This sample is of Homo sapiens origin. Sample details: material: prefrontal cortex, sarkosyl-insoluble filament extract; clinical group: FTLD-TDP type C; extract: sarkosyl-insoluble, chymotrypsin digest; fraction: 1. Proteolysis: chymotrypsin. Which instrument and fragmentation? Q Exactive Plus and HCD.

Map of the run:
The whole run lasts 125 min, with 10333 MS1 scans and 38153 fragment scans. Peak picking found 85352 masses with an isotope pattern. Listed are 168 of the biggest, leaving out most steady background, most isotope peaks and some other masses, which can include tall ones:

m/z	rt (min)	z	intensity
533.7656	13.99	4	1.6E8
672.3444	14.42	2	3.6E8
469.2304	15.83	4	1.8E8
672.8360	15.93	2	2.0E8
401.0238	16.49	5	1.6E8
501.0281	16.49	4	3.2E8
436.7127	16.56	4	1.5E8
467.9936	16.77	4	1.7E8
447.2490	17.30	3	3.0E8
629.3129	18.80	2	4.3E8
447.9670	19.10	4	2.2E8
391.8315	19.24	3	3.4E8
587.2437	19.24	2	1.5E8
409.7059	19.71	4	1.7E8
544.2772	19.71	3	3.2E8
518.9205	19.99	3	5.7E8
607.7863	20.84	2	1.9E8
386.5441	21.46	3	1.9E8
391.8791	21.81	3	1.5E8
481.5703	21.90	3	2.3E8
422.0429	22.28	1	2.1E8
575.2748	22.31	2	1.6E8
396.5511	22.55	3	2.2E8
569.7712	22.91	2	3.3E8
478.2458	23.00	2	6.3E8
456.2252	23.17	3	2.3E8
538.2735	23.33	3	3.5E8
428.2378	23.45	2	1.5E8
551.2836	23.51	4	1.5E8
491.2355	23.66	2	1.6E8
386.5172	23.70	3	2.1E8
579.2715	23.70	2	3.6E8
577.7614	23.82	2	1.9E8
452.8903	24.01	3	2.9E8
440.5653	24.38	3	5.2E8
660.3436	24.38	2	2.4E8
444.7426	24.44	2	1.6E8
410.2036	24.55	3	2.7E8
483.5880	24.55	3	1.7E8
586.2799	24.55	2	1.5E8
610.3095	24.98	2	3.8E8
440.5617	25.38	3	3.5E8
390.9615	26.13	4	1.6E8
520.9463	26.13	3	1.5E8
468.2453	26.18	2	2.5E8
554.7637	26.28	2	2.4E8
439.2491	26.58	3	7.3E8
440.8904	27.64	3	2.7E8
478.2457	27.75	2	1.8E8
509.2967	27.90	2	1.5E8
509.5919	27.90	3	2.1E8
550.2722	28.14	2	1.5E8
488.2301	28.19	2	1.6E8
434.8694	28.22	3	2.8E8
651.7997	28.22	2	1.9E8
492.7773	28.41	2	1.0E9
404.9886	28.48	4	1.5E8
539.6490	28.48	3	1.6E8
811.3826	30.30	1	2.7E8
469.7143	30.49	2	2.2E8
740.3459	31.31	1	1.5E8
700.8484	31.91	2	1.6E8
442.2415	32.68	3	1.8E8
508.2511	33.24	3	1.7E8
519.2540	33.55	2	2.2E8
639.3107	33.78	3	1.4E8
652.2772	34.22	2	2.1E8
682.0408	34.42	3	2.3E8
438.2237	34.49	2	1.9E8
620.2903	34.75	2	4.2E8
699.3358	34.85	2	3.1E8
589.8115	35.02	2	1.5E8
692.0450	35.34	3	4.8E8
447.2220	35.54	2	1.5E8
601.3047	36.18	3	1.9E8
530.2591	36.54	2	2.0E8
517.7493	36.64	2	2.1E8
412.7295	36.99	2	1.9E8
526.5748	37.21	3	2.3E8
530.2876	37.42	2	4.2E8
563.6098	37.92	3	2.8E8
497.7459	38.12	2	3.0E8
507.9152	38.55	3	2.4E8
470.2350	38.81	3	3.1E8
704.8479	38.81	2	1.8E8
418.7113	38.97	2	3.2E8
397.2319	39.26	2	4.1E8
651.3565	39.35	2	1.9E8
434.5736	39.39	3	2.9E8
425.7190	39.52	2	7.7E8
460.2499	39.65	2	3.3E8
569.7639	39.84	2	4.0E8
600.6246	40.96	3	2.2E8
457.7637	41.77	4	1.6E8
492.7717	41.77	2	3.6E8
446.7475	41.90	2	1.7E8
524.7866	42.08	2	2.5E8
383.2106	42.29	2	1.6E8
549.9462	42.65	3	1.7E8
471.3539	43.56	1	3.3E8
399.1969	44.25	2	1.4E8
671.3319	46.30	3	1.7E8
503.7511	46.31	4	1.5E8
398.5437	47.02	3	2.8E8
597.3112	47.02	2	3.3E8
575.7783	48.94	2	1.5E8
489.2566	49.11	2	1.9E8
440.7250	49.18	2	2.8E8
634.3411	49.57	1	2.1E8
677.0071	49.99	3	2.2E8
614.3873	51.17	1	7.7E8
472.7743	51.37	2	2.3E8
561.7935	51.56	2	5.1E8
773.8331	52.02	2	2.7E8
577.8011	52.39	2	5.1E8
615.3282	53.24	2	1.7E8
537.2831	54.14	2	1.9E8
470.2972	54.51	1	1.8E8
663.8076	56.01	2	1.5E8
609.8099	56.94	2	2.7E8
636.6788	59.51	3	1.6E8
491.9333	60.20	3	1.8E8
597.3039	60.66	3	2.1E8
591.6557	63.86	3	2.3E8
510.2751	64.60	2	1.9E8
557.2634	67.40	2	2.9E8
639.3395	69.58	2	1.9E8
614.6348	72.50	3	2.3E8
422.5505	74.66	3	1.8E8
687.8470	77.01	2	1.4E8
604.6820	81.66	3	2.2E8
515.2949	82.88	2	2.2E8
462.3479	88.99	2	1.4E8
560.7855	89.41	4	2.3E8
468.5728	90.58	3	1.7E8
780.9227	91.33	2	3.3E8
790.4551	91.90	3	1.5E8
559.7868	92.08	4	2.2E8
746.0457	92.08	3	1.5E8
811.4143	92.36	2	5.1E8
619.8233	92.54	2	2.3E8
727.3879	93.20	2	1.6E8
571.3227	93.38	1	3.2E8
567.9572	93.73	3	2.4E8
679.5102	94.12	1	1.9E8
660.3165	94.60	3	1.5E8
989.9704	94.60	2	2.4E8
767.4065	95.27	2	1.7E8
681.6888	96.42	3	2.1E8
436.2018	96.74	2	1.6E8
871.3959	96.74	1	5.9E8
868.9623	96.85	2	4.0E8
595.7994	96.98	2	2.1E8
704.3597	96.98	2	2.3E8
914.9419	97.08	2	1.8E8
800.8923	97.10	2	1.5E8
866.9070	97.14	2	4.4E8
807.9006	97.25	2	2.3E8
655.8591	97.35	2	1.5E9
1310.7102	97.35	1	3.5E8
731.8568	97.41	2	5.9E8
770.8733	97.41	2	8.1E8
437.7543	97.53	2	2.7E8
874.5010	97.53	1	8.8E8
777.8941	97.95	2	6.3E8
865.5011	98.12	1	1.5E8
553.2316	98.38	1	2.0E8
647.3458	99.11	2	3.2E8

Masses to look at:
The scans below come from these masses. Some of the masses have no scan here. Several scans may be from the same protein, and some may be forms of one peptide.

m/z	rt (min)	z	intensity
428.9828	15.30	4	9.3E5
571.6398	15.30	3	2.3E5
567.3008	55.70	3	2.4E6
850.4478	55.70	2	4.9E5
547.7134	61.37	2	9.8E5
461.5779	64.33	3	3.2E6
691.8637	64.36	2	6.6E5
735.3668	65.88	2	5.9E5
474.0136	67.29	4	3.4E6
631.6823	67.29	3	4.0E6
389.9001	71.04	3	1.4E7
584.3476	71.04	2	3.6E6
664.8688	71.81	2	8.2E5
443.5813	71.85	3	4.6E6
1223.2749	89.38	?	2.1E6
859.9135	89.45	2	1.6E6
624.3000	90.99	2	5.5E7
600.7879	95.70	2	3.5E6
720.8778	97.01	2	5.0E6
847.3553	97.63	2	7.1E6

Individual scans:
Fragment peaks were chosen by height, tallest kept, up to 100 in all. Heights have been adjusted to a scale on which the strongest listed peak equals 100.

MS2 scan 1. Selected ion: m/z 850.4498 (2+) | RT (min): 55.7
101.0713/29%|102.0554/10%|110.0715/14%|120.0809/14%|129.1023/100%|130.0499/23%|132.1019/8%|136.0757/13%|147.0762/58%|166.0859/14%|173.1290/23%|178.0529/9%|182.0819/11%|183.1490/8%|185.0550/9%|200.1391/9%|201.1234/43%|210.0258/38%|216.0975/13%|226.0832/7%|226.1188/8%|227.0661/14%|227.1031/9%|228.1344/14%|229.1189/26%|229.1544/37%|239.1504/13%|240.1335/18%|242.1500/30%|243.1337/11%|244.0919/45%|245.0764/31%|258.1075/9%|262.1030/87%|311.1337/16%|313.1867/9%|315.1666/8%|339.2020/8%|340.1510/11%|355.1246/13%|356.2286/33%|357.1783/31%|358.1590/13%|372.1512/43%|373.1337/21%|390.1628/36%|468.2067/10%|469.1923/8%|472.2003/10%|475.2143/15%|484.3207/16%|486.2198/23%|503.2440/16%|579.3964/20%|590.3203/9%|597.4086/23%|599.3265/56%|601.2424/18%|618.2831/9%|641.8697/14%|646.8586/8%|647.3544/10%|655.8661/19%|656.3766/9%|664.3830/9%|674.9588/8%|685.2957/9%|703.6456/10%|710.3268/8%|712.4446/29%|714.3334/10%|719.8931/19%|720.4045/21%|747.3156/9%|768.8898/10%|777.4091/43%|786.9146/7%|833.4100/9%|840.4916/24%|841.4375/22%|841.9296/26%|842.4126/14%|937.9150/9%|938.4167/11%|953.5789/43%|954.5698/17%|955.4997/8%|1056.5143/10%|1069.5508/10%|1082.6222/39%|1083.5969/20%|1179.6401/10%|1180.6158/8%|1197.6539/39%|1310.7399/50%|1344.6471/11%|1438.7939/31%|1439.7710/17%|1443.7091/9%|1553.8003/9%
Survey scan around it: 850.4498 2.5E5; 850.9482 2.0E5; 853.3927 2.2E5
Interpretation: KQVKIDQIEDLQDQ (prob. 99%)
Fragment ions: y1 = 147.0762, y2 = 262.1030, y3 = 390.1628, y4 = 503.2440, y5 = 618.2831, y6 = 747.3156, y11 = 1344.6471, y12 = 1443.7091, b3 = 356.2286, b4 = 484.3207, b5 = 597.4086, b6 = 712.4446, b7 = 840.4916, b8 = 953.5789, b9 = 1082.6222, b10 = 1197.6539, b10^2 = 599.3265, b11 = 1310.7399, b11^2 = 655.8661, b12 = 1438.7939, b12^2 = 719.8931, b13 = 1553.8003, b13^2 = 777.4091, y1-NH3 = 130.0499, y2-H2O = 244.0919, y2-NH3 = 245.0764, y3-H2O = 372.1512, y3-NH3 = 373.1337, y4-NH3 = 486.2198, y5-NH3 = 601.2424, b2-H2O = 239.1504, b2-NH3 = 240.1335, b3-NH3 = 339.2020, b5-H2O = 579.3964, b10-H2O = 1179.6401, b10-NH3 = 1180.6158, b10-H2O^2 = 590.3203, b11-H2O^2 = 646.8586, b11-NH3^2 = 647.3544, b13-NH3^2 = 768.8898, prec-H2O^2 = 841.4375, prec-NH3^2 = 841.9296, int. QV-CO = 200.1391, int. ID-CO = 201.1234, int. QV = 228.1344, int. ID = 229.1189, int. QI = 242.1500, int. IE = 243.1337, int. IED-H2O = 340.1510, int. IDQ = 357.1783, int. IED = 358.1590, int. DLQD = 472.2003, Imm-Q = 101.0713, Imm-E = 102.0554

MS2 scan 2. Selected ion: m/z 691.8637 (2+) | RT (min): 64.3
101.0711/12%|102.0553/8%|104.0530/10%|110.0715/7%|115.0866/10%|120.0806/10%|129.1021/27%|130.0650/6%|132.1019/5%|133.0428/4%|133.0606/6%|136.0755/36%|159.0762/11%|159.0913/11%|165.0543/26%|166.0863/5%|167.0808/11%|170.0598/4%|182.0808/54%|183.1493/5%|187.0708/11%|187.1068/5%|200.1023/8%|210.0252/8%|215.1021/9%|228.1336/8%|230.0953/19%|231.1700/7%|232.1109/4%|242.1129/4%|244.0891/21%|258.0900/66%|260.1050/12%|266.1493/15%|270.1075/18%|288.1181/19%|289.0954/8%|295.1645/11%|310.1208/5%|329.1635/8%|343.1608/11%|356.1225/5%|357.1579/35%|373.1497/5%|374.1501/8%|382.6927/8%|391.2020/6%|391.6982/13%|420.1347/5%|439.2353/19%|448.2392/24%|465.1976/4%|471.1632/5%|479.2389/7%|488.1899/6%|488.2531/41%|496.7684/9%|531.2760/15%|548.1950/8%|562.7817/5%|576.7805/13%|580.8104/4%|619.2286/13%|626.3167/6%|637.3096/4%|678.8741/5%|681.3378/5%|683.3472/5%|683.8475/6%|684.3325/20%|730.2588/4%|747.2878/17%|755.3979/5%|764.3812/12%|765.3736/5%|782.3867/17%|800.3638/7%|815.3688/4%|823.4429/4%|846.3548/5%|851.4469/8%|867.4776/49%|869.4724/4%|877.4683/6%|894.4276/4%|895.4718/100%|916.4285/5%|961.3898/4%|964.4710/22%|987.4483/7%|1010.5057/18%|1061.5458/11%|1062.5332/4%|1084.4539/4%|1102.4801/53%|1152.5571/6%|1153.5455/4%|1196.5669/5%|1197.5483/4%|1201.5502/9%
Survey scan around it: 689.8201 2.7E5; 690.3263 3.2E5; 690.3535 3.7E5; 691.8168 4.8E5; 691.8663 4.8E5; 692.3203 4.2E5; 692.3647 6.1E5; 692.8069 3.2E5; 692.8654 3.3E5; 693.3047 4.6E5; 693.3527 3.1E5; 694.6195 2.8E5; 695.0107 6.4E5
Interpretation: SHRGATATLPC(+57.02)VL (prob. 99%)
Fragment ions: y1 = 132.1019, y2 = 231.1700, y3 = 391.2020, y4 = 488.2531, b7 = 681.3378, b8 = 782.3867, b8^2 = 391.6982, b9 = 895.4718, b9^2 = 448.2392, b10^2 = 496.7684, b11 = 1152.5571, b11^2 = 576.7805, b12^2 = 626.3167, b8-H2O = 764.3812, b8-H2O^2 = 382.6927, b9-H2O = 877.4683, b9-H2O^2 = 439.2353, a9 = 867.4776, prec-NH3^2 = 683.3472, int. PC(+57.02)V = 357.1579, Imm-H = 110.0715, Imm-C(cam) = 133.0428, prec-NH3^2 13C = 683.8475

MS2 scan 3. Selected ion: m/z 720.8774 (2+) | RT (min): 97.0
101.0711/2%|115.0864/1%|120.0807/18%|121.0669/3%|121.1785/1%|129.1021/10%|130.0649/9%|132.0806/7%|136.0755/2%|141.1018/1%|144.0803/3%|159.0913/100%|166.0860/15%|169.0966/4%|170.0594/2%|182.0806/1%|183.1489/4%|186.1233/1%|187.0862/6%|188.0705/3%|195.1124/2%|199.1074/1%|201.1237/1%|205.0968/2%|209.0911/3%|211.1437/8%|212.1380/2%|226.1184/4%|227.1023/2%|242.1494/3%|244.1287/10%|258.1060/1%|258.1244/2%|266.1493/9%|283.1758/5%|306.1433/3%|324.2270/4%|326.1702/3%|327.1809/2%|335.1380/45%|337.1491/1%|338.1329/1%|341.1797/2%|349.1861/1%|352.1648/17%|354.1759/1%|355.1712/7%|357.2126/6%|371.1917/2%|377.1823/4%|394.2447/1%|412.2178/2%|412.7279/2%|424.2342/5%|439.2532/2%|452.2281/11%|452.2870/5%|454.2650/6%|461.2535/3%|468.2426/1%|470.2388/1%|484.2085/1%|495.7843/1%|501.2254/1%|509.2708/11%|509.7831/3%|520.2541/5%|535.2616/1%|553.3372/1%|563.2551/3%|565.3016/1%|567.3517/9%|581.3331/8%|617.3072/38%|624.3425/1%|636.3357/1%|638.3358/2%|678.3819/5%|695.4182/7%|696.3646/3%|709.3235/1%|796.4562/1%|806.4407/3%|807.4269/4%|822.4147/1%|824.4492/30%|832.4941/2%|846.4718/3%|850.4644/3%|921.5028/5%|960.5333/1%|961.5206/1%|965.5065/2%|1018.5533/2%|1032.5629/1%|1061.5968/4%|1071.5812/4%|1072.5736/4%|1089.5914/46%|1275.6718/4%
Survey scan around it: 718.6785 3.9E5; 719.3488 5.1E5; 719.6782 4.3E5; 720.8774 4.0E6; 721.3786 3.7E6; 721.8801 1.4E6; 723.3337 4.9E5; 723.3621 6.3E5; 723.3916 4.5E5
Interpretation: KDPLLQEPPAWF (prob. 99%)
Fragment ions: y1 = 166.0860, y2 = 352.1648, y4 = 520.2541, y5 = 617.3072, b2 = 244.1287, b3 = 341.1797, b4 = 454.2650, b5 = 567.3517, b7 = 824.4492, b7^2 = 412.7279, b8 = 921.5028, b8^2 = 461.2535, b9 = 1018.5533, b9^2 = 509.7831, b10 = 1089.5914, b11 = 1275.6718, b11^2 = 638.3358, b2-H2O = 226.1184, b2-NH3 = 227.1023, b6-NH3 = 678.3819, b7-H2O = 806.4407, b7-NH3 = 807.4269, b10-H2O = 1071.5812, b10-NH3 = 1072.5736, a7 = 796.4562, a10 = 1061.5968, int. PA-CO = 141.1018, int. PA = 169.0966, int. PL-CO = 183.1489, int. PP = 195.1124, int. PL = 211.1437, int. LQ = 242.1494, int. QE = 258.1060, int. AW = 258.1244, int. PPA = 266.1493, int. PLL = 324.2270, int. DPL = 326.1702, int. LQE = 371.1917, int. DPLL = 439.2532, int. PPAW = 452.2281, int. PLLQ = 452.2870, int. LQEP = 468.2426, Imm-Q = 101.0711, Imm-F = 120.0807, Imm-W = 159.0913

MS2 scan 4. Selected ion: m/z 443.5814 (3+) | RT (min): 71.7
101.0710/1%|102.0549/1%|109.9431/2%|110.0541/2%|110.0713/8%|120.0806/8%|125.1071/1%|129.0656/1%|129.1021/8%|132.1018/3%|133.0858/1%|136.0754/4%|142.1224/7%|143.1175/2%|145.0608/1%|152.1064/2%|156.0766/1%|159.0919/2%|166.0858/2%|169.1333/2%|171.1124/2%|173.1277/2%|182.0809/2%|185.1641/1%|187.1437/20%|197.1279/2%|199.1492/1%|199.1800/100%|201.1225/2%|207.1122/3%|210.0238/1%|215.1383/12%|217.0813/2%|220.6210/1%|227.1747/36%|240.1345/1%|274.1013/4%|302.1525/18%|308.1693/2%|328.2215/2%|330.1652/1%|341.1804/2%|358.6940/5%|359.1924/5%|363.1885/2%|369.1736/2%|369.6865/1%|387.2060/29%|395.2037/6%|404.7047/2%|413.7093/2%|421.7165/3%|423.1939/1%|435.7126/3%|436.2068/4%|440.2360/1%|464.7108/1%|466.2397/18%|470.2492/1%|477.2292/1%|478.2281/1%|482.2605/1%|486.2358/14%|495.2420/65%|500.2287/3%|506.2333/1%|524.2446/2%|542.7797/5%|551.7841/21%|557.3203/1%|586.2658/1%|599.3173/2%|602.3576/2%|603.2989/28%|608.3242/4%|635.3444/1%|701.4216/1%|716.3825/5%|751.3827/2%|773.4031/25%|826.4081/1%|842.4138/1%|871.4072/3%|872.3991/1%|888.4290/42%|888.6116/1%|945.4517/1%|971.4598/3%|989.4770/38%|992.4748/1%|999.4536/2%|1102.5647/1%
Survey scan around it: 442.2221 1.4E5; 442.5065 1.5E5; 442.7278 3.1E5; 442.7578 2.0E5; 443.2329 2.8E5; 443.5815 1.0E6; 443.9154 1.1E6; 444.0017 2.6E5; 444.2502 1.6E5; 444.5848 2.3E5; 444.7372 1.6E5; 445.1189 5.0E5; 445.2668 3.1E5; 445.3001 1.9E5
Interpretation: ILITN(+0.98)GLHARGY (prob. 99%)
Fragment ions: y1 = 182.0809, y3 = 395.2037, y4 = 466.2397, y5 = 603.2989, y5^2 = 302.1525, y6 = 716.3825, y6^2 = 358.6940, y7 = 773.4031, y7^2 = 387.2060, y8 = 888.4290, y9 = 989.4770, y9^2 = 495.2420, y10 = 1102.5647, y10^2 = 551.7841, y11^2 = 608.3242, b2 = 227.1747, y5-NH3 = 586.2658, y8-NH3 = 871.4072, y8-NH3^2 = 436.2068, y9-H2O = 971.4598, y9-H2O^2 = 486.2358, y10-H2O^2 = 542.7797, y11-H2O^2 = 599.3173, a2 = 199.1800, int. GL-CO = 143.1175, int. GL = 171.1124, int. IT-CO = 187.1437, int. IT-H2O = 197.1279, int. IT = 215.1383, int. TN(+0.98) = 217.0813, int. TN(+0.98)G = 274.1013, int. GLH = 308.1693, int. LIT = 328.2215, int. ITN(+0.98) = 330.1652, Imm-H = 110.0713, Imm-Y = 136.0754

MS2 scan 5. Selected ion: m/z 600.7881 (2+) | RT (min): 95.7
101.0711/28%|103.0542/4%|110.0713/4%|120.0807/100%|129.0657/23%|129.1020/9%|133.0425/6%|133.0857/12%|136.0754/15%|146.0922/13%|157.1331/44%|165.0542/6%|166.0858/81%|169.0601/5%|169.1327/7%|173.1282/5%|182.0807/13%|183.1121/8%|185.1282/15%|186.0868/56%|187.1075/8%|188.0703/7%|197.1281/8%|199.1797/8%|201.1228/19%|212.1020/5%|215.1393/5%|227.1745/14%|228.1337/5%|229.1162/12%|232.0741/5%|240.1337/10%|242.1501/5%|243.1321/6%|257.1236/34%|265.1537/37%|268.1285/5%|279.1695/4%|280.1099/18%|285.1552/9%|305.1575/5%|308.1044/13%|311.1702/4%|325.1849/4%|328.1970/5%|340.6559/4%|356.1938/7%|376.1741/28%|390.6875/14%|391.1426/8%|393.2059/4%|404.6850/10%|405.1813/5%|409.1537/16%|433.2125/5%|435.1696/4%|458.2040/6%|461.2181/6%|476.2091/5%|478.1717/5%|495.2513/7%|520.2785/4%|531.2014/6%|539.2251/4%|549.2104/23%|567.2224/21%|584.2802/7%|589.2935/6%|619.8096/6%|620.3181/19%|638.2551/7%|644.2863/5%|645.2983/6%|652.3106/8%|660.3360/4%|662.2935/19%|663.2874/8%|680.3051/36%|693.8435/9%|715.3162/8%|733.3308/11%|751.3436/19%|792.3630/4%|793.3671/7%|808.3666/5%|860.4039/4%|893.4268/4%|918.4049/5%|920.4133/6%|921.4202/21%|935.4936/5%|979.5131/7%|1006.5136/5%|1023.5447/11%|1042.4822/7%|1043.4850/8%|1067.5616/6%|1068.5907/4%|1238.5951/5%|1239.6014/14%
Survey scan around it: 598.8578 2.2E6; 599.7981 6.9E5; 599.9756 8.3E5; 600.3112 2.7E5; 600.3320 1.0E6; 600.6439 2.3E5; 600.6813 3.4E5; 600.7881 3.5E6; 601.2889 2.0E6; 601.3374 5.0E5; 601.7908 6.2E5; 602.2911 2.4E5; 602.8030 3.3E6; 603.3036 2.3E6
Interpretation: C(+57.02)FTSALAGQVF (prob. 99%)
Fragment ions: y1 = 166.0858, y2 = 265.1537, b2 = 308.1044, b3 = 409.1537, b5 = 567.2224, b6 = 680.3051, b7 = 751.3436, b8 = 808.3666, y4-NH3 = 433.2125, b3-H2O = 391.1426, b4-H2O = 478.1717, b5-H2O = 549.2104, b6-H2O = 662.2935, b7-H2O = 733.3308, b9-H2O = 918.4049, a1 = 133.0425, a2 = 280.1099, a5 = 539.2251, a6 = 652.3106, int. LAG = 242.1501, int. AGQ = 257.1236, int. GQV = 285.1552, int. AGQV = 356.1938, Imm-Q = 101.0711, Imm-F = 120.0807

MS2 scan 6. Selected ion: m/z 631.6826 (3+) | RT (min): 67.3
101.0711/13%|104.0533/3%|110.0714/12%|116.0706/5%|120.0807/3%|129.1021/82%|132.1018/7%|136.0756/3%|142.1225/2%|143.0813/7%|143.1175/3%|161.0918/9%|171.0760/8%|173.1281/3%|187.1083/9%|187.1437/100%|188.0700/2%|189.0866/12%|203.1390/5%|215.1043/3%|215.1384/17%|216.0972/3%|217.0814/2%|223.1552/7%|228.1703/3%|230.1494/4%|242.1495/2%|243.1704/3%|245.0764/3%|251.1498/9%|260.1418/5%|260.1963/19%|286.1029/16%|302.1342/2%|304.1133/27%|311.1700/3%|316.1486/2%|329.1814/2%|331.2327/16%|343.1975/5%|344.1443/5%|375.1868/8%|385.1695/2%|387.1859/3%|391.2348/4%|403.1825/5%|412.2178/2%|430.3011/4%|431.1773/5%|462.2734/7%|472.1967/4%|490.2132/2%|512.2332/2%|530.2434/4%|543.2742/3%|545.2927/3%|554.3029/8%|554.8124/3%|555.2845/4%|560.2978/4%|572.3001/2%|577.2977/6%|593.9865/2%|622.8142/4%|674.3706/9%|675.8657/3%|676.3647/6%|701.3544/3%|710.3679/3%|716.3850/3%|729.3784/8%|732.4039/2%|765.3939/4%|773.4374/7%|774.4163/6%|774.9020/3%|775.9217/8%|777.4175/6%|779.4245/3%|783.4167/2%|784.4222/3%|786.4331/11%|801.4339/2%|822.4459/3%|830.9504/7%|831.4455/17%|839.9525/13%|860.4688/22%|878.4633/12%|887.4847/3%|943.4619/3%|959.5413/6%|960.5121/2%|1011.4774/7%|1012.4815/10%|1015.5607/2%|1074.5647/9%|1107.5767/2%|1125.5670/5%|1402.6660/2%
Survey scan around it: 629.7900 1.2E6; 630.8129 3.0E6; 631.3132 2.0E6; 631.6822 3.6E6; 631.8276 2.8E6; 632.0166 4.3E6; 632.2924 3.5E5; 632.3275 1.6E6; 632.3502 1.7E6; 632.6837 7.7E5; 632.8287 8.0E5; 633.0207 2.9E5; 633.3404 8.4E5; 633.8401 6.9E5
Interpretation: TIQSLKDTKTTVDAMKL (prob. 99%)
Fragment ions: y1 = 132.1018, y2 = 260.1963, y3 = 391.2348, y4 = 462.2734, y5 = 577.2977, y6 = 676.3647, y7 = 777.4175, y8 = 878.4633, y10^2 = 554.3029, y12^2 = 675.8657, y13^2 = 732.4039, y14^2 = 775.9217, y15^2 = 839.9525, b2 = 215.1384, b3 = 343.1975, b7 = 786.4331, b8 = 887.4847, b9 = 1015.5607, b13^2 = 716.3850, y2-NH3 = 243.1704, y10-H2O^2 = 545.2927, y15-H2O^2 = 830.9504, y15-NH3^2 = 831.4455, b4-H2O = 412.2178, a2 = 187.1437, int. IQS-H2O = 311.1700, int. TVD = 316.1486, int. IQS = 329.1814, int. TVDA = 387.1859, Imm-Q = 101.0711, Imm-M = 104.0533
Probably mixed in: STDVSVDEVKAL (2+), giving b2 = 189.0866, y2 = 203.1390, b3 = 304.1133, y3 = 331.2327, b4 = 403.1825, y4 = 430.3011, b5 = 490.2132, y6 = 674.3706, y7 = 773.4374, y8 = 860.4688, y9 = 959.5413, y10 = 1074.5647

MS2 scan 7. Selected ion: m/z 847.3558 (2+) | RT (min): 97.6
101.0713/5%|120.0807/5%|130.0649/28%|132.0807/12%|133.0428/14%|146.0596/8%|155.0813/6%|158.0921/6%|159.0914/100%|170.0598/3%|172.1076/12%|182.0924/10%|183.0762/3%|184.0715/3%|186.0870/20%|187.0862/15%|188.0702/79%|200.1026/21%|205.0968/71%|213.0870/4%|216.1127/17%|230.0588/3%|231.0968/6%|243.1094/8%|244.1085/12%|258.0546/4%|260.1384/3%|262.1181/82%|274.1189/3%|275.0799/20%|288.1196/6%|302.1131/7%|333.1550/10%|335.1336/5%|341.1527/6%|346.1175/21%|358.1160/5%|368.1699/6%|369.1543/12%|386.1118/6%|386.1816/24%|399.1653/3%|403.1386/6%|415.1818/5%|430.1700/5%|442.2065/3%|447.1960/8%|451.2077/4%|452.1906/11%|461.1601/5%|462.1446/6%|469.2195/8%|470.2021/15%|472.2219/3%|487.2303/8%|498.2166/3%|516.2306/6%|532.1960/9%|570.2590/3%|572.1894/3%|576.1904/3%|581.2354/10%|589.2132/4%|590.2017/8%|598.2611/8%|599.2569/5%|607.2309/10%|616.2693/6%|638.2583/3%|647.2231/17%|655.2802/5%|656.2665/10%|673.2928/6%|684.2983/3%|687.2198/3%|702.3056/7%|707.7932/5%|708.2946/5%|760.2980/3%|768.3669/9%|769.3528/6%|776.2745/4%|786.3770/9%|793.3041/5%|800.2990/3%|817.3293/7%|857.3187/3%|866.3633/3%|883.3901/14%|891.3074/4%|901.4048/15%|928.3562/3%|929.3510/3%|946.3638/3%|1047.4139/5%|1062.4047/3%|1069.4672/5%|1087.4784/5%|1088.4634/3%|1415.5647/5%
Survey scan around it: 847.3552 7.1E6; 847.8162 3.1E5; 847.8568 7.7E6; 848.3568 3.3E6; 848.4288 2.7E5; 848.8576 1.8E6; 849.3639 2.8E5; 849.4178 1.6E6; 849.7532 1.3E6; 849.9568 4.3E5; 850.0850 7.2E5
Interpretation: QAWTEGLDWC(+57.02)NAGW (prob. 99%)
Fragment ions: y1 = 205.0968, y2 = 262.1181, y3 = 333.1550, y4 = 447.1960, y5 = 607.2309, y6 = 793.3041, b2 = 200.1026, b3 = 386.1816, b4 = 487.2303, b5 = 616.2693, b6 = 673.2928, b7 = 786.3770, b8 = 901.4048, b9 = 1087.4784, y1-H2O = 187.0862, y2-H2O = 244.1085, y4-NH3 = 430.1700, y5-NH3 = 590.2017, y6-NH3 = 776.2745, y7-NH3 = 891.3074, b2-H2O = 182.0924, b2-NH3 = 183.0762, b3-H2O = 368.1699, b3-NH3 = 369.1543, b4-H2O = 469.2195, b4-NH3 = 470.2021, b5-H2O = 598.2611, b6-H2O = 655.2802, b6-NH3 = 656.2665, b7-H2O = 768.3669, b7-NH3 = 769.3528, b8-H2O = 883.3901, b9-H2O = 1069.4672, b12-NH3 = 1415.5647, a1 = 101.0713, a2 = 172.1076, int. NA-CO = 158.0921, int. NA = 186.0870, int. TE-H2O = 213.0870, int. TE = 231.0968, int. NAG = 243.1094, int. DW-CO = 274.1189, int. C(+57.02)N = 275.0799, int. TEG = 288.1196, int. DW = 302.1131, int. C(+57.02)NA = 346.1175, int. C(+57.02)NAG = 403.1386, int. EGLD = 415.1818, int. WC(+57.02)N = 461.1601, int. DWC(+57.02) = 462.1446, int. GLDW = 472.2219, int. WC(+57.02)NA = 532.1960, int. DWC(+57.02)N = 576.1904, Imm-C(cam) = 133.0428, Imm-W = 159.0914

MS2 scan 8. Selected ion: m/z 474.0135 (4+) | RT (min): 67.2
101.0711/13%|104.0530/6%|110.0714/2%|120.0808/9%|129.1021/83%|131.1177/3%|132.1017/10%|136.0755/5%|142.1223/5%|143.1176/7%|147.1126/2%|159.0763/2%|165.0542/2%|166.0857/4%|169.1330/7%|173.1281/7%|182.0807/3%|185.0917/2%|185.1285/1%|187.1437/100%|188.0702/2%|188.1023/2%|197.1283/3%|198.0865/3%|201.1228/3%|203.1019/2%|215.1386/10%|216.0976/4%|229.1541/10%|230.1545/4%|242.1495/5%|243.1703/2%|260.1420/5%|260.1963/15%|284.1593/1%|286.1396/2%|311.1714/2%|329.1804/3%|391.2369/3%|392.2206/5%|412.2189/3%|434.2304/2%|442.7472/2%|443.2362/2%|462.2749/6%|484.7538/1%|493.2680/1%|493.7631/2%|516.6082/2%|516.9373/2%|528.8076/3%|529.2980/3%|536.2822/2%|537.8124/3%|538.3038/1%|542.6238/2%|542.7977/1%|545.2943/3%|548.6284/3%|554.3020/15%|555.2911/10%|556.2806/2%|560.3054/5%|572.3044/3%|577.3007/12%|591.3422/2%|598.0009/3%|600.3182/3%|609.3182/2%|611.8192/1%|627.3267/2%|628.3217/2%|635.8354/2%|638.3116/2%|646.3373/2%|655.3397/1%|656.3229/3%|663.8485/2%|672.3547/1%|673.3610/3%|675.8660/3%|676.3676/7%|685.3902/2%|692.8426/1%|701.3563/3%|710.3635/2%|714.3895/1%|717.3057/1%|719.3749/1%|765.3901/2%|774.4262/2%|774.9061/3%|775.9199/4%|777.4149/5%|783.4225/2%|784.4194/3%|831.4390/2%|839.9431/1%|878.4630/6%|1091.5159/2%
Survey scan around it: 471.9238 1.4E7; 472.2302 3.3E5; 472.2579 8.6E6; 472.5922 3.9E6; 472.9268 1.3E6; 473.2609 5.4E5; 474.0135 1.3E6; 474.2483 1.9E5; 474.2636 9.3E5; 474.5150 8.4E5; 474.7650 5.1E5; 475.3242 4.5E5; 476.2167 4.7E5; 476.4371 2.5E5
Same neutral mass as scan 6, in a different charge state and at about the same time. Recurring here: that scan's y4, y5, y6, y7, y8, y10^2, y12^2 and y14^2.
Interpretation: TIQSLKDTKTTVDAMKL (prob. 99%)
Fragment ions: y1 = 132.1017, y2 = 260.1963, y3 = 391.2369, y4 = 462.2749, y5 = 577.3007, y6 = 676.3676, y7 = 777.4149, y8 = 878.4630, y10^2 = 554.3020, y11^2 = 611.8192, y12^2 = 675.8660, y14^2 = 775.9199, y15^3 = 560.3054, y16^3 = 598.0009, b2 = 215.1386, y2-NH3 = 243.1703, y15-NH3^2 = 831.4390, b2-H2O = 197.1283, b4-H2O = 412.2189, a2 = 187.1437, int. SL-CO = 173.1281, int. TT-H2O = 185.0917, int. QS-CO = 188.1023, int. QS-H2O = 198.0865, int. SL = 201.1228, int. TT = 203.1019, int. QS = 216.0976, int. IQ = 242.1495, int. MK = 260.1420, int. VDA = 286.1396, int. IQS-H2O = 311.1714, int. IQS = 329.1804, Imm-Q = 101.0711, Imm-M = 104.0530

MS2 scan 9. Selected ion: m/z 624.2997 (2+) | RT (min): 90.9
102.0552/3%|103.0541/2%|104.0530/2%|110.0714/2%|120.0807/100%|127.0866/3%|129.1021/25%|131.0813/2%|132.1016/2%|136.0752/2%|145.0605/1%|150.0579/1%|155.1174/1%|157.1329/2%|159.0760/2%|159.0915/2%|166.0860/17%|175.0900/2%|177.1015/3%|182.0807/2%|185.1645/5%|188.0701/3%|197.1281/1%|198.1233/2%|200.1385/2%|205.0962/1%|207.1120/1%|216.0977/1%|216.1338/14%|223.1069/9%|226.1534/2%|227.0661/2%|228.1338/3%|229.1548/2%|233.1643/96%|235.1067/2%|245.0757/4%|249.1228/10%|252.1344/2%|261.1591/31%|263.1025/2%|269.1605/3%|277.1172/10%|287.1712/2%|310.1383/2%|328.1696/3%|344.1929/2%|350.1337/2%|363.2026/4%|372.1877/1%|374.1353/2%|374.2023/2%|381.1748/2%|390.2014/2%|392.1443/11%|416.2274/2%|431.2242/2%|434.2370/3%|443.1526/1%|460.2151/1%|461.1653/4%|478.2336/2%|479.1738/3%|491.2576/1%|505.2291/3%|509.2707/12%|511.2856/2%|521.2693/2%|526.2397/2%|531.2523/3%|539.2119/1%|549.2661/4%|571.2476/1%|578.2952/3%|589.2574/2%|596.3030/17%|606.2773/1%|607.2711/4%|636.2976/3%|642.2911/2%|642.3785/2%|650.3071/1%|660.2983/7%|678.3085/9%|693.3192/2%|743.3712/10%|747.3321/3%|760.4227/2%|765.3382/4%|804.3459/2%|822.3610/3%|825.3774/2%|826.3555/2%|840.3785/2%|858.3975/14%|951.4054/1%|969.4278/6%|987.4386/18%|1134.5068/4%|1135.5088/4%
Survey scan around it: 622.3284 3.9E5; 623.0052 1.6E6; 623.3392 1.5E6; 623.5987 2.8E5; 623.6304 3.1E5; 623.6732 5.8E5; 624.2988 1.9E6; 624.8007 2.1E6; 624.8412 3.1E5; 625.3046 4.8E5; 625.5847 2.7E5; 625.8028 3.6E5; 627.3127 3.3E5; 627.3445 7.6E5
Interpretation: LFEDFSKASGF (prob. 99%)
Fragment ions: y1 = 166.0860, y2 = 223.1069, y3 = 310.1383, y4 = 381.1748, y5 = 509.2707, y6 = 596.3030, y7 = 743.3712, y7^2 = 372.1877, y8 = 858.3975, y9 = 987.4386, y10 = 1134.5068, b2 = 261.1591, b3 = 390.2014, b4 = 505.2291, y2-H2O = 205.0962, y5-H2O = 491.2576, y6-H2O = 578.2952, y8-H2O = 840.3785, y9-H2O = 969.4278, a2 = 233.1643, int. AS-CO = 131.0813, int. SG = 145.0605, int. AS = 159.0760, int. SK-H2O = 198.1233, int. KA = 200.1385, int. FS-CO = 207.1120, int. ASG = 216.0977, int. SK = 216.1338, int. ED-H2O = 227.0661, int. FS = 235.1067, int. ED = 245.0757, int. FE-CO = 249.1228, int. DF = 263.1025, int. SKA-H2O = 269.1605, int. FE = 277.1172, int. SKA = 287.1712, int. KASG = 344.1929, int. DFS = 350.1337, int. FSK = 363.2026, int. FED-H2O = 374.1353, int. SKAS = 374.2023, int. FED = 392.1443, int. FSKA = 434.2370, int. EDFS = 479.1738, int. FEDF = 539.2119, Imm-E = 102.0552, Imm-F = 120.0807, y10 13C = 1135.5088

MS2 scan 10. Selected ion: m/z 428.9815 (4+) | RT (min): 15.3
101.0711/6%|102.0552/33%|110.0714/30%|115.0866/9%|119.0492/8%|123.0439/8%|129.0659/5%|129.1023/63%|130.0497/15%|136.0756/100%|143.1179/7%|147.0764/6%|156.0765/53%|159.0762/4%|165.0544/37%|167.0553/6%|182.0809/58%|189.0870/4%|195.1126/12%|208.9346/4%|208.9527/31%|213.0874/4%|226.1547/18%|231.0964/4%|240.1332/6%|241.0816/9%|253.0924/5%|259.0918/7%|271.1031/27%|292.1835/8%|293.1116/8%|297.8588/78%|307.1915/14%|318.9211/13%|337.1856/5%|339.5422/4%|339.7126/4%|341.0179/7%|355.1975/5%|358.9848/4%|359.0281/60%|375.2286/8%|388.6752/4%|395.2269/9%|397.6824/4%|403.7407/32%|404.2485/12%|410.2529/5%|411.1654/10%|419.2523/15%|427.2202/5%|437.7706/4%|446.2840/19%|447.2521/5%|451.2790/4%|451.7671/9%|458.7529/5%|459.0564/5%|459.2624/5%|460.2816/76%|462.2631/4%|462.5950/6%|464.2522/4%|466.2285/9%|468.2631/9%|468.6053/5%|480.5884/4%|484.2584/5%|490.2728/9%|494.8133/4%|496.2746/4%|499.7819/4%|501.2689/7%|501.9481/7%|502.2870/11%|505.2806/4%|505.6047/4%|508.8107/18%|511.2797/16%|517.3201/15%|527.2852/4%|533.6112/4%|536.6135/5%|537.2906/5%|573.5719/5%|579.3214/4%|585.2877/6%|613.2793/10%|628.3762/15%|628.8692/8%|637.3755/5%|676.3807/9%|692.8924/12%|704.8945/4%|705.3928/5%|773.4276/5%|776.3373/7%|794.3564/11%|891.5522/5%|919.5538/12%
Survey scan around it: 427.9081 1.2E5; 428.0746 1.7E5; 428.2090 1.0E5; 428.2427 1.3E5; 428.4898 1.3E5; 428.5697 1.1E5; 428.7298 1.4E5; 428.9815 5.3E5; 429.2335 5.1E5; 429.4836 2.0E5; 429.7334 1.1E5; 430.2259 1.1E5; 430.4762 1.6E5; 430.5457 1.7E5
Interpretation: HRKKQAGIPKEEEY (prob. 99%)
Fragment ions: y1 = 182.0809, y6 = 794.3564, y6^2 = 397.6824, b5^2 = 339.7126, b6^2 = 375.2286, b7^2 = 403.7407, b8 = 919.5538, b8^2 = 460.2816, b8^3 = 307.1915, b9^2 = 508.8107, b9^3 = 339.5422, b11^2 = 637.3755, b12^3 = 468.2631, b13^3 = 511.2797, y2-H2O = 293.1116, y6-H2O = 776.3373, y6-H2O^2 = 388.6752, b3-H2O = 404.2485, b7-NH3^2 = 395.2269, b8-H2O^2 = 451.2790, b8-NH3^2 = 451.7671, b11-H2O^2 = 628.3762, b11-NH3^2 = 628.8692, b12-H2O^2 = 692.8924, int. PKE-H2O = 337.1856, int. PKE = 355.1975, int. PKEEE = 613.2793, Imm-Q = 101.0711, Imm-E = 102.0552, Imm-H = 110.0714, Imm-Y = 136.0756

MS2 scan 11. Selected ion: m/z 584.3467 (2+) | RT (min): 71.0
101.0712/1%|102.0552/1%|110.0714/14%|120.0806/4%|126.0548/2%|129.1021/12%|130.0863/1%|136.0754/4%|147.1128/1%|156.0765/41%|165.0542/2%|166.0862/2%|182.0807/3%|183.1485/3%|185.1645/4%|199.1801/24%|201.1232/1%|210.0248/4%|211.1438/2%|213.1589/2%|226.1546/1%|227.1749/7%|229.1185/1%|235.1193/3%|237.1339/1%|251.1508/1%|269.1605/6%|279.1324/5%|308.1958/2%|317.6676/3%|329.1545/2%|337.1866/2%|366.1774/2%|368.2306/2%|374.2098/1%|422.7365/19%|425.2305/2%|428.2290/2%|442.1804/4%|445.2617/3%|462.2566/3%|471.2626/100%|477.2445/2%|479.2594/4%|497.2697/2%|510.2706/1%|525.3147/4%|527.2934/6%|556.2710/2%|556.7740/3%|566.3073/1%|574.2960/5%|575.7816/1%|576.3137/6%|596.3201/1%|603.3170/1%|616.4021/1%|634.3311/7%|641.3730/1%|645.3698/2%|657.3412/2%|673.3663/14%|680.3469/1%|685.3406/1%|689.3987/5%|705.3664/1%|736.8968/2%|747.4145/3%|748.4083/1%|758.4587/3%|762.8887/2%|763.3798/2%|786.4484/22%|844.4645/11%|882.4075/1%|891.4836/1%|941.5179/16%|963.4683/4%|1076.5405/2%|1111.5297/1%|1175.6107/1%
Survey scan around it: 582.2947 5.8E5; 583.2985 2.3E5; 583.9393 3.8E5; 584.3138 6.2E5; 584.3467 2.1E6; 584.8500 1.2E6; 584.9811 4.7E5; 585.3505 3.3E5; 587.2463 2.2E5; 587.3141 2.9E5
Interpretation: LLPPIHEVIH (prob. 99%)
Fragment ions: y1 = 156.0765, y2 = 269.1605, y3 = 368.2306, y4 = 497.2697, y5 = 634.3311, y5^2 = 317.6676, y6 = 747.4145, y6^2 = 374.2098, y7 = 844.4645, y7^2 = 422.7365, y8 = 941.5179, y8^2 = 471.2626, b2 = 227.1749, y2-H2O = 251.1508, y4-H2O = 479.2594, y8-H2O^2 = 462.2566, a2 = 199.1801, int. LP-CO = 183.1485, int. VI-CO = 185.1645, int. EV-CO = 201.1232, int. LP = 211.1438, int. VI = 213.1589, int. EV = 229.1185, int. LPP = 308.1958, int. HEV = 366.1774, int. PIHE = 477.2445, int. PPIHE = 574.2960, int. PIHEV = 576.3137, int. PPIHEV = 673.3663, int. PIHEVI = 689.3987, Imm-E = 102.0552, Imm-H = 110.0714

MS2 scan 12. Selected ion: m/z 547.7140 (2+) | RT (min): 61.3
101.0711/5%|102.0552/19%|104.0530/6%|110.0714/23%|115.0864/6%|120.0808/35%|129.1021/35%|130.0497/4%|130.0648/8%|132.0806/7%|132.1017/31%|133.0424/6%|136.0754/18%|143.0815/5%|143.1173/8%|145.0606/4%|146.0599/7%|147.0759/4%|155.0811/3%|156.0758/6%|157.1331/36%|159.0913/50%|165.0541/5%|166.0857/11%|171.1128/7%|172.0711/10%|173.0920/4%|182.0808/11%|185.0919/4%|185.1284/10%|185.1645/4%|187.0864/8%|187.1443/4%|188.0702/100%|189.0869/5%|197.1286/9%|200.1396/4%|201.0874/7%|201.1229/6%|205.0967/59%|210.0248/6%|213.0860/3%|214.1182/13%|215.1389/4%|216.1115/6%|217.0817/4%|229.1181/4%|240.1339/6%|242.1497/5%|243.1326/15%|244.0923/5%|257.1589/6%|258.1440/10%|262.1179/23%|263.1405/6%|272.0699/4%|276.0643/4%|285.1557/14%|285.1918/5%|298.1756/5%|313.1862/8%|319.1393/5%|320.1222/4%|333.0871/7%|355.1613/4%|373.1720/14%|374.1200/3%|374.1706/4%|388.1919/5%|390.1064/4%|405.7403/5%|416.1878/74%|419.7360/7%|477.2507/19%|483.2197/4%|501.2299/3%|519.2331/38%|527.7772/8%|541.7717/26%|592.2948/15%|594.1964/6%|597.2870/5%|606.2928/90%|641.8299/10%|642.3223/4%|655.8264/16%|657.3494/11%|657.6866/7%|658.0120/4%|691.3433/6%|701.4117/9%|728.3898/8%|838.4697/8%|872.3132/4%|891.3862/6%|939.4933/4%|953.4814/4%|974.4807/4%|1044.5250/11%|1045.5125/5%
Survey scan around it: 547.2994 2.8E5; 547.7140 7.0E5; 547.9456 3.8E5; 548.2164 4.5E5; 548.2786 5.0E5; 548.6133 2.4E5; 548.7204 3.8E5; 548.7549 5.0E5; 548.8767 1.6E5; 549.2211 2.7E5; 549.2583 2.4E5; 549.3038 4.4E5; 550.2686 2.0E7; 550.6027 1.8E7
Interpretation: SGLDQC(+57.02)DGGW (prob. 99%)
Fragment ions: y1 = 205.0967, y2 = 262.1179, y3 = 319.1393, y5 = 594.1964, b2 = 145.0606, b3 = 258.1440, b4 = 373.1720, b5 = 501.2299, y1-H2O = 187.0864, b3-H2O = 240.1339, b4-H2O = 355.1613, b5-H2O = 483.2197, b9-H2O = 872.3132, Imm-Q = 101.0711, Imm-C(cam) = 133.0424, Imm-W = 159.0913

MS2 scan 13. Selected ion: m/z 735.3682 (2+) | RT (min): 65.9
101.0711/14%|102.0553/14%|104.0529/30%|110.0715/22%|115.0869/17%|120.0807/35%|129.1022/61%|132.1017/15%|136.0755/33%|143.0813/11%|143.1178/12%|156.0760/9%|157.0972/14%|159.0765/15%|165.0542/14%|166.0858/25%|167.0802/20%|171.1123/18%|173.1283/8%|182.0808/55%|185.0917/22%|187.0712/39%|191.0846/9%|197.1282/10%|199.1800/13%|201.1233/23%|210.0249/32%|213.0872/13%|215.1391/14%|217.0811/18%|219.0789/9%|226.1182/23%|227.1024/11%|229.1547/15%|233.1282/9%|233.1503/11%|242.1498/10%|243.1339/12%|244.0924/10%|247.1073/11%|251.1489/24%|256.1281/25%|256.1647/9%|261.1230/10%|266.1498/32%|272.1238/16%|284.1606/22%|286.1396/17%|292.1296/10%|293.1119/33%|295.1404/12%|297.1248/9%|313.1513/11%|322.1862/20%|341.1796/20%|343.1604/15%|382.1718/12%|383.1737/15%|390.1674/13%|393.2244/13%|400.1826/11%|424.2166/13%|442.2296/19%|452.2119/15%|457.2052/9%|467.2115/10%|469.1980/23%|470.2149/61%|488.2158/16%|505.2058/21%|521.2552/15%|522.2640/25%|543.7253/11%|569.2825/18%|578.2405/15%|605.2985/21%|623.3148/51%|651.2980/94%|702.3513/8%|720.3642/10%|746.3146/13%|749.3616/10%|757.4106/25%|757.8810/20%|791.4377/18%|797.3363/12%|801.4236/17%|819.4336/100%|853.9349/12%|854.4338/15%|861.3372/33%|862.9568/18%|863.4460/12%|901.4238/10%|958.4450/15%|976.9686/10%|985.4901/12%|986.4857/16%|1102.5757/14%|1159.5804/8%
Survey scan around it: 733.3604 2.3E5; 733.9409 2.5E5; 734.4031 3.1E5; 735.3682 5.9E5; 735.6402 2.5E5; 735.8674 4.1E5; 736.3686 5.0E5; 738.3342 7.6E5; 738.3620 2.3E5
Interpretation: LHAAETPVPSVGEY (prob. 99%)
Fragment ions: y1 = 182.0808, y4 = 467.2115, y6 = 651.2980, b2 = 251.1489, b3 = 322.1862, b4 = 393.2244, b5 = 522.2640, b6 = 623.3148, b7 = 720.3642, b8 = 819.4336, b11 = 1102.5757, y2-H2O = 293.1119, b6-H2O = 605.2985, b7-H2O = 702.3513, b8-H2O = 801.4236, a8 = 791.4377, int. VPS-H2O = 266.1498, int. AAE = 272.1238, int. VPS = 284.1606, int. VGE = 286.1396, int. PSVG = 341.1796, Imm-E = 102.0553, Imm-H = 110.0715, Imm-Y = 136.0755

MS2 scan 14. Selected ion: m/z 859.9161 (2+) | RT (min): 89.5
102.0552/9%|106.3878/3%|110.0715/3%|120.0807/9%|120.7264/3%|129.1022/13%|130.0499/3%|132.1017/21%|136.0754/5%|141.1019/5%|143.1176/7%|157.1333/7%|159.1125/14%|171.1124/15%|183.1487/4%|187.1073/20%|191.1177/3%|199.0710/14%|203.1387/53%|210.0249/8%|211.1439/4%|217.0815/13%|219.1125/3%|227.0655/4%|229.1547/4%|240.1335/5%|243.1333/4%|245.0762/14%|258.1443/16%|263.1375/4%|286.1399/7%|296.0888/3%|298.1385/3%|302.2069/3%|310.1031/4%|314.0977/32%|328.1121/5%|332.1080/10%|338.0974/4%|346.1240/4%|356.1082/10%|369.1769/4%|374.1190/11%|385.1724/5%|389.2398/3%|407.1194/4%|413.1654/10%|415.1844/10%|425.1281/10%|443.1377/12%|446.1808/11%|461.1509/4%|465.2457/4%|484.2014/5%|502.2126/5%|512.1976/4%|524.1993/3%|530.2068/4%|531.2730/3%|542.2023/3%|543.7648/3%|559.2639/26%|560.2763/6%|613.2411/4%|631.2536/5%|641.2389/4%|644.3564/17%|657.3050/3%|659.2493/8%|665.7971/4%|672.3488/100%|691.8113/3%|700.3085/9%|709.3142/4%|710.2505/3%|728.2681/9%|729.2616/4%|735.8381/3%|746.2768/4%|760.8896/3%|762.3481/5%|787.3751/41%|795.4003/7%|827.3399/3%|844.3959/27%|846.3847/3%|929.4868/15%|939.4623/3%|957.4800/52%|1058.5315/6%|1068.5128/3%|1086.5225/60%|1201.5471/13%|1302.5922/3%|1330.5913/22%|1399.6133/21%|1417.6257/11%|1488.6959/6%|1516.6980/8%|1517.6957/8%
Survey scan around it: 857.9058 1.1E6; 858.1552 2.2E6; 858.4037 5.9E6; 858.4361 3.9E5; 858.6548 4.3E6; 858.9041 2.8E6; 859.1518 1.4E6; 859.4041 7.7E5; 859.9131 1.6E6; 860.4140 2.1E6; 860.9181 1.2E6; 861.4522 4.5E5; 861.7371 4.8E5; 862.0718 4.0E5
Interpretation: RC(+57.02)ELIN(+0.98)GIEDESVAL (prob. 99%)
Fragment ions: y1 = 132.1017, y2 = 203.1387, y3 = 302.2069, y4 = 389.2398, y7 = 762.3481, b3 = 446.1808, b4 = 559.2639, b5 = 672.3488, b6 = 787.3751, b7 = 844.3959, b8 = 957.4800, b9 = 1086.5225, b9^2 = 543.7648, b10 = 1201.5471, b11 = 1330.5913, b11^2 = 665.7971, b12 = 1417.6257, b12^2 = 709.3142, b13 = 1516.6980, b8-H2O = 939.4623, b9-H2O = 1068.5128, b12-H2O = 1399.6133, b12-H2O^2 = 700.3085, a4 = 531.2730, a5 = 644.3564, a8 = 929.4868, a9 = 1058.5315, a11 = 1302.5922, a13 = 1488.6959, int. GI-CO = 143.1176, int. SV-CO = 159.1125, int. GI = 171.1124, int. SV = 187.1073, int. ES-H2O = 199.0710, int. ES = 217.0815, int. ED-H2O = 227.0655, int. SVA-H2O = 240.1335, int. EL = 243.1333, int. ED = 245.0762, int. SVA = 258.1443, int. IN(+0.98)G = 286.1399, int. DES-H2O = 314.0977, int. DES = 332.1080, int. EDE-H2O = 356.1082, int. EDE = 374.1190, int. N(+0.98)GIE = 415.1844, int. EDES = 461.1509, Imm-E = 102.0552, b13 13C = 1517.6957

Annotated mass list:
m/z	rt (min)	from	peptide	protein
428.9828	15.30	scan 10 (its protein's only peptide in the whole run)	HRKKQAGIPKEEEY	TRAPPC1 (rests on one peptide)
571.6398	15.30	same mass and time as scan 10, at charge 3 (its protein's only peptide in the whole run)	HRKKQAGIPKEEEY	TRAPPC1 (rests on one peptide)
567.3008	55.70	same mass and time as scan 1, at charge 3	KQVKIDQIEDLQDQ	CHMP5
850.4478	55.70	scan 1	KQVKIDQIEDLQDQ	CHMP5
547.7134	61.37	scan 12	SGLDQC(+57.02)DGGW	HAPLN2
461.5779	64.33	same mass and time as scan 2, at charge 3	SHRGATATLPC(+57.02)VL	HAPLN2
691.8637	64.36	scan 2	SHRGATATLPC(+57.02)VL	HAPLN2
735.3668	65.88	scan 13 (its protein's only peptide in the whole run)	LHAAETPVPSVGEY	PAOX (rests on one peptide)
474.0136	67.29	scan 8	TIQSLKDTKTTVDAMKL	CHMP5
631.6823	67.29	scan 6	TIQSLKDTKTTVDAMKL	CHMP5
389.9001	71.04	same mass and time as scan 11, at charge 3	LLPPIHEVIH	HAPLN2
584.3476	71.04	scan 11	LLPPIHEVIH	HAPLN2
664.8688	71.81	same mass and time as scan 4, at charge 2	ILITN(+0.98)GLHARGY	HAPLN2
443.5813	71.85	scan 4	ILITN(+0.98)GLHARGY	HAPLN2
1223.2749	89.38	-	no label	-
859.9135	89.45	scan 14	RC(+57.02)ELIN(+0.98)GIEDESVAL	HAPLN2
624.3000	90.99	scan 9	LFEDFSKASGF	TMEM97
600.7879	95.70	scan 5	C(+57.02)FTSALAGQVF	HAPLN2
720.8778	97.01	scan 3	KDPLLQEPPAWF	TMEM97
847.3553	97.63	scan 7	QAWTEGLDWC(+57.02)NAGW	HAPLN2

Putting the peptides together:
- Scans 1, 6 and 8: 2 peptides of Charged multivesicular body protein 5 (CHMP5, Q9NZZ3). These scans cover residues 95-111 and 121-134 of its 219 residues.
- Scans 2, 4, 5, 7, 11, 12 and 14: 7 peptides of Hyaluronan and proteoglycan link protein 2 (HAPLN2, Q9GZV7). These scans cover residues 37-59, 83-94, 127-141, 185-198, 240-250 and 285-294 of its 340 residues.
- Scans 3 and 9: 2 peptides of Sigma intracellular receptor 2 (TMEM97, Q5BJF2). These scans cover residues 55-66 and 119-129 of its 176 residues.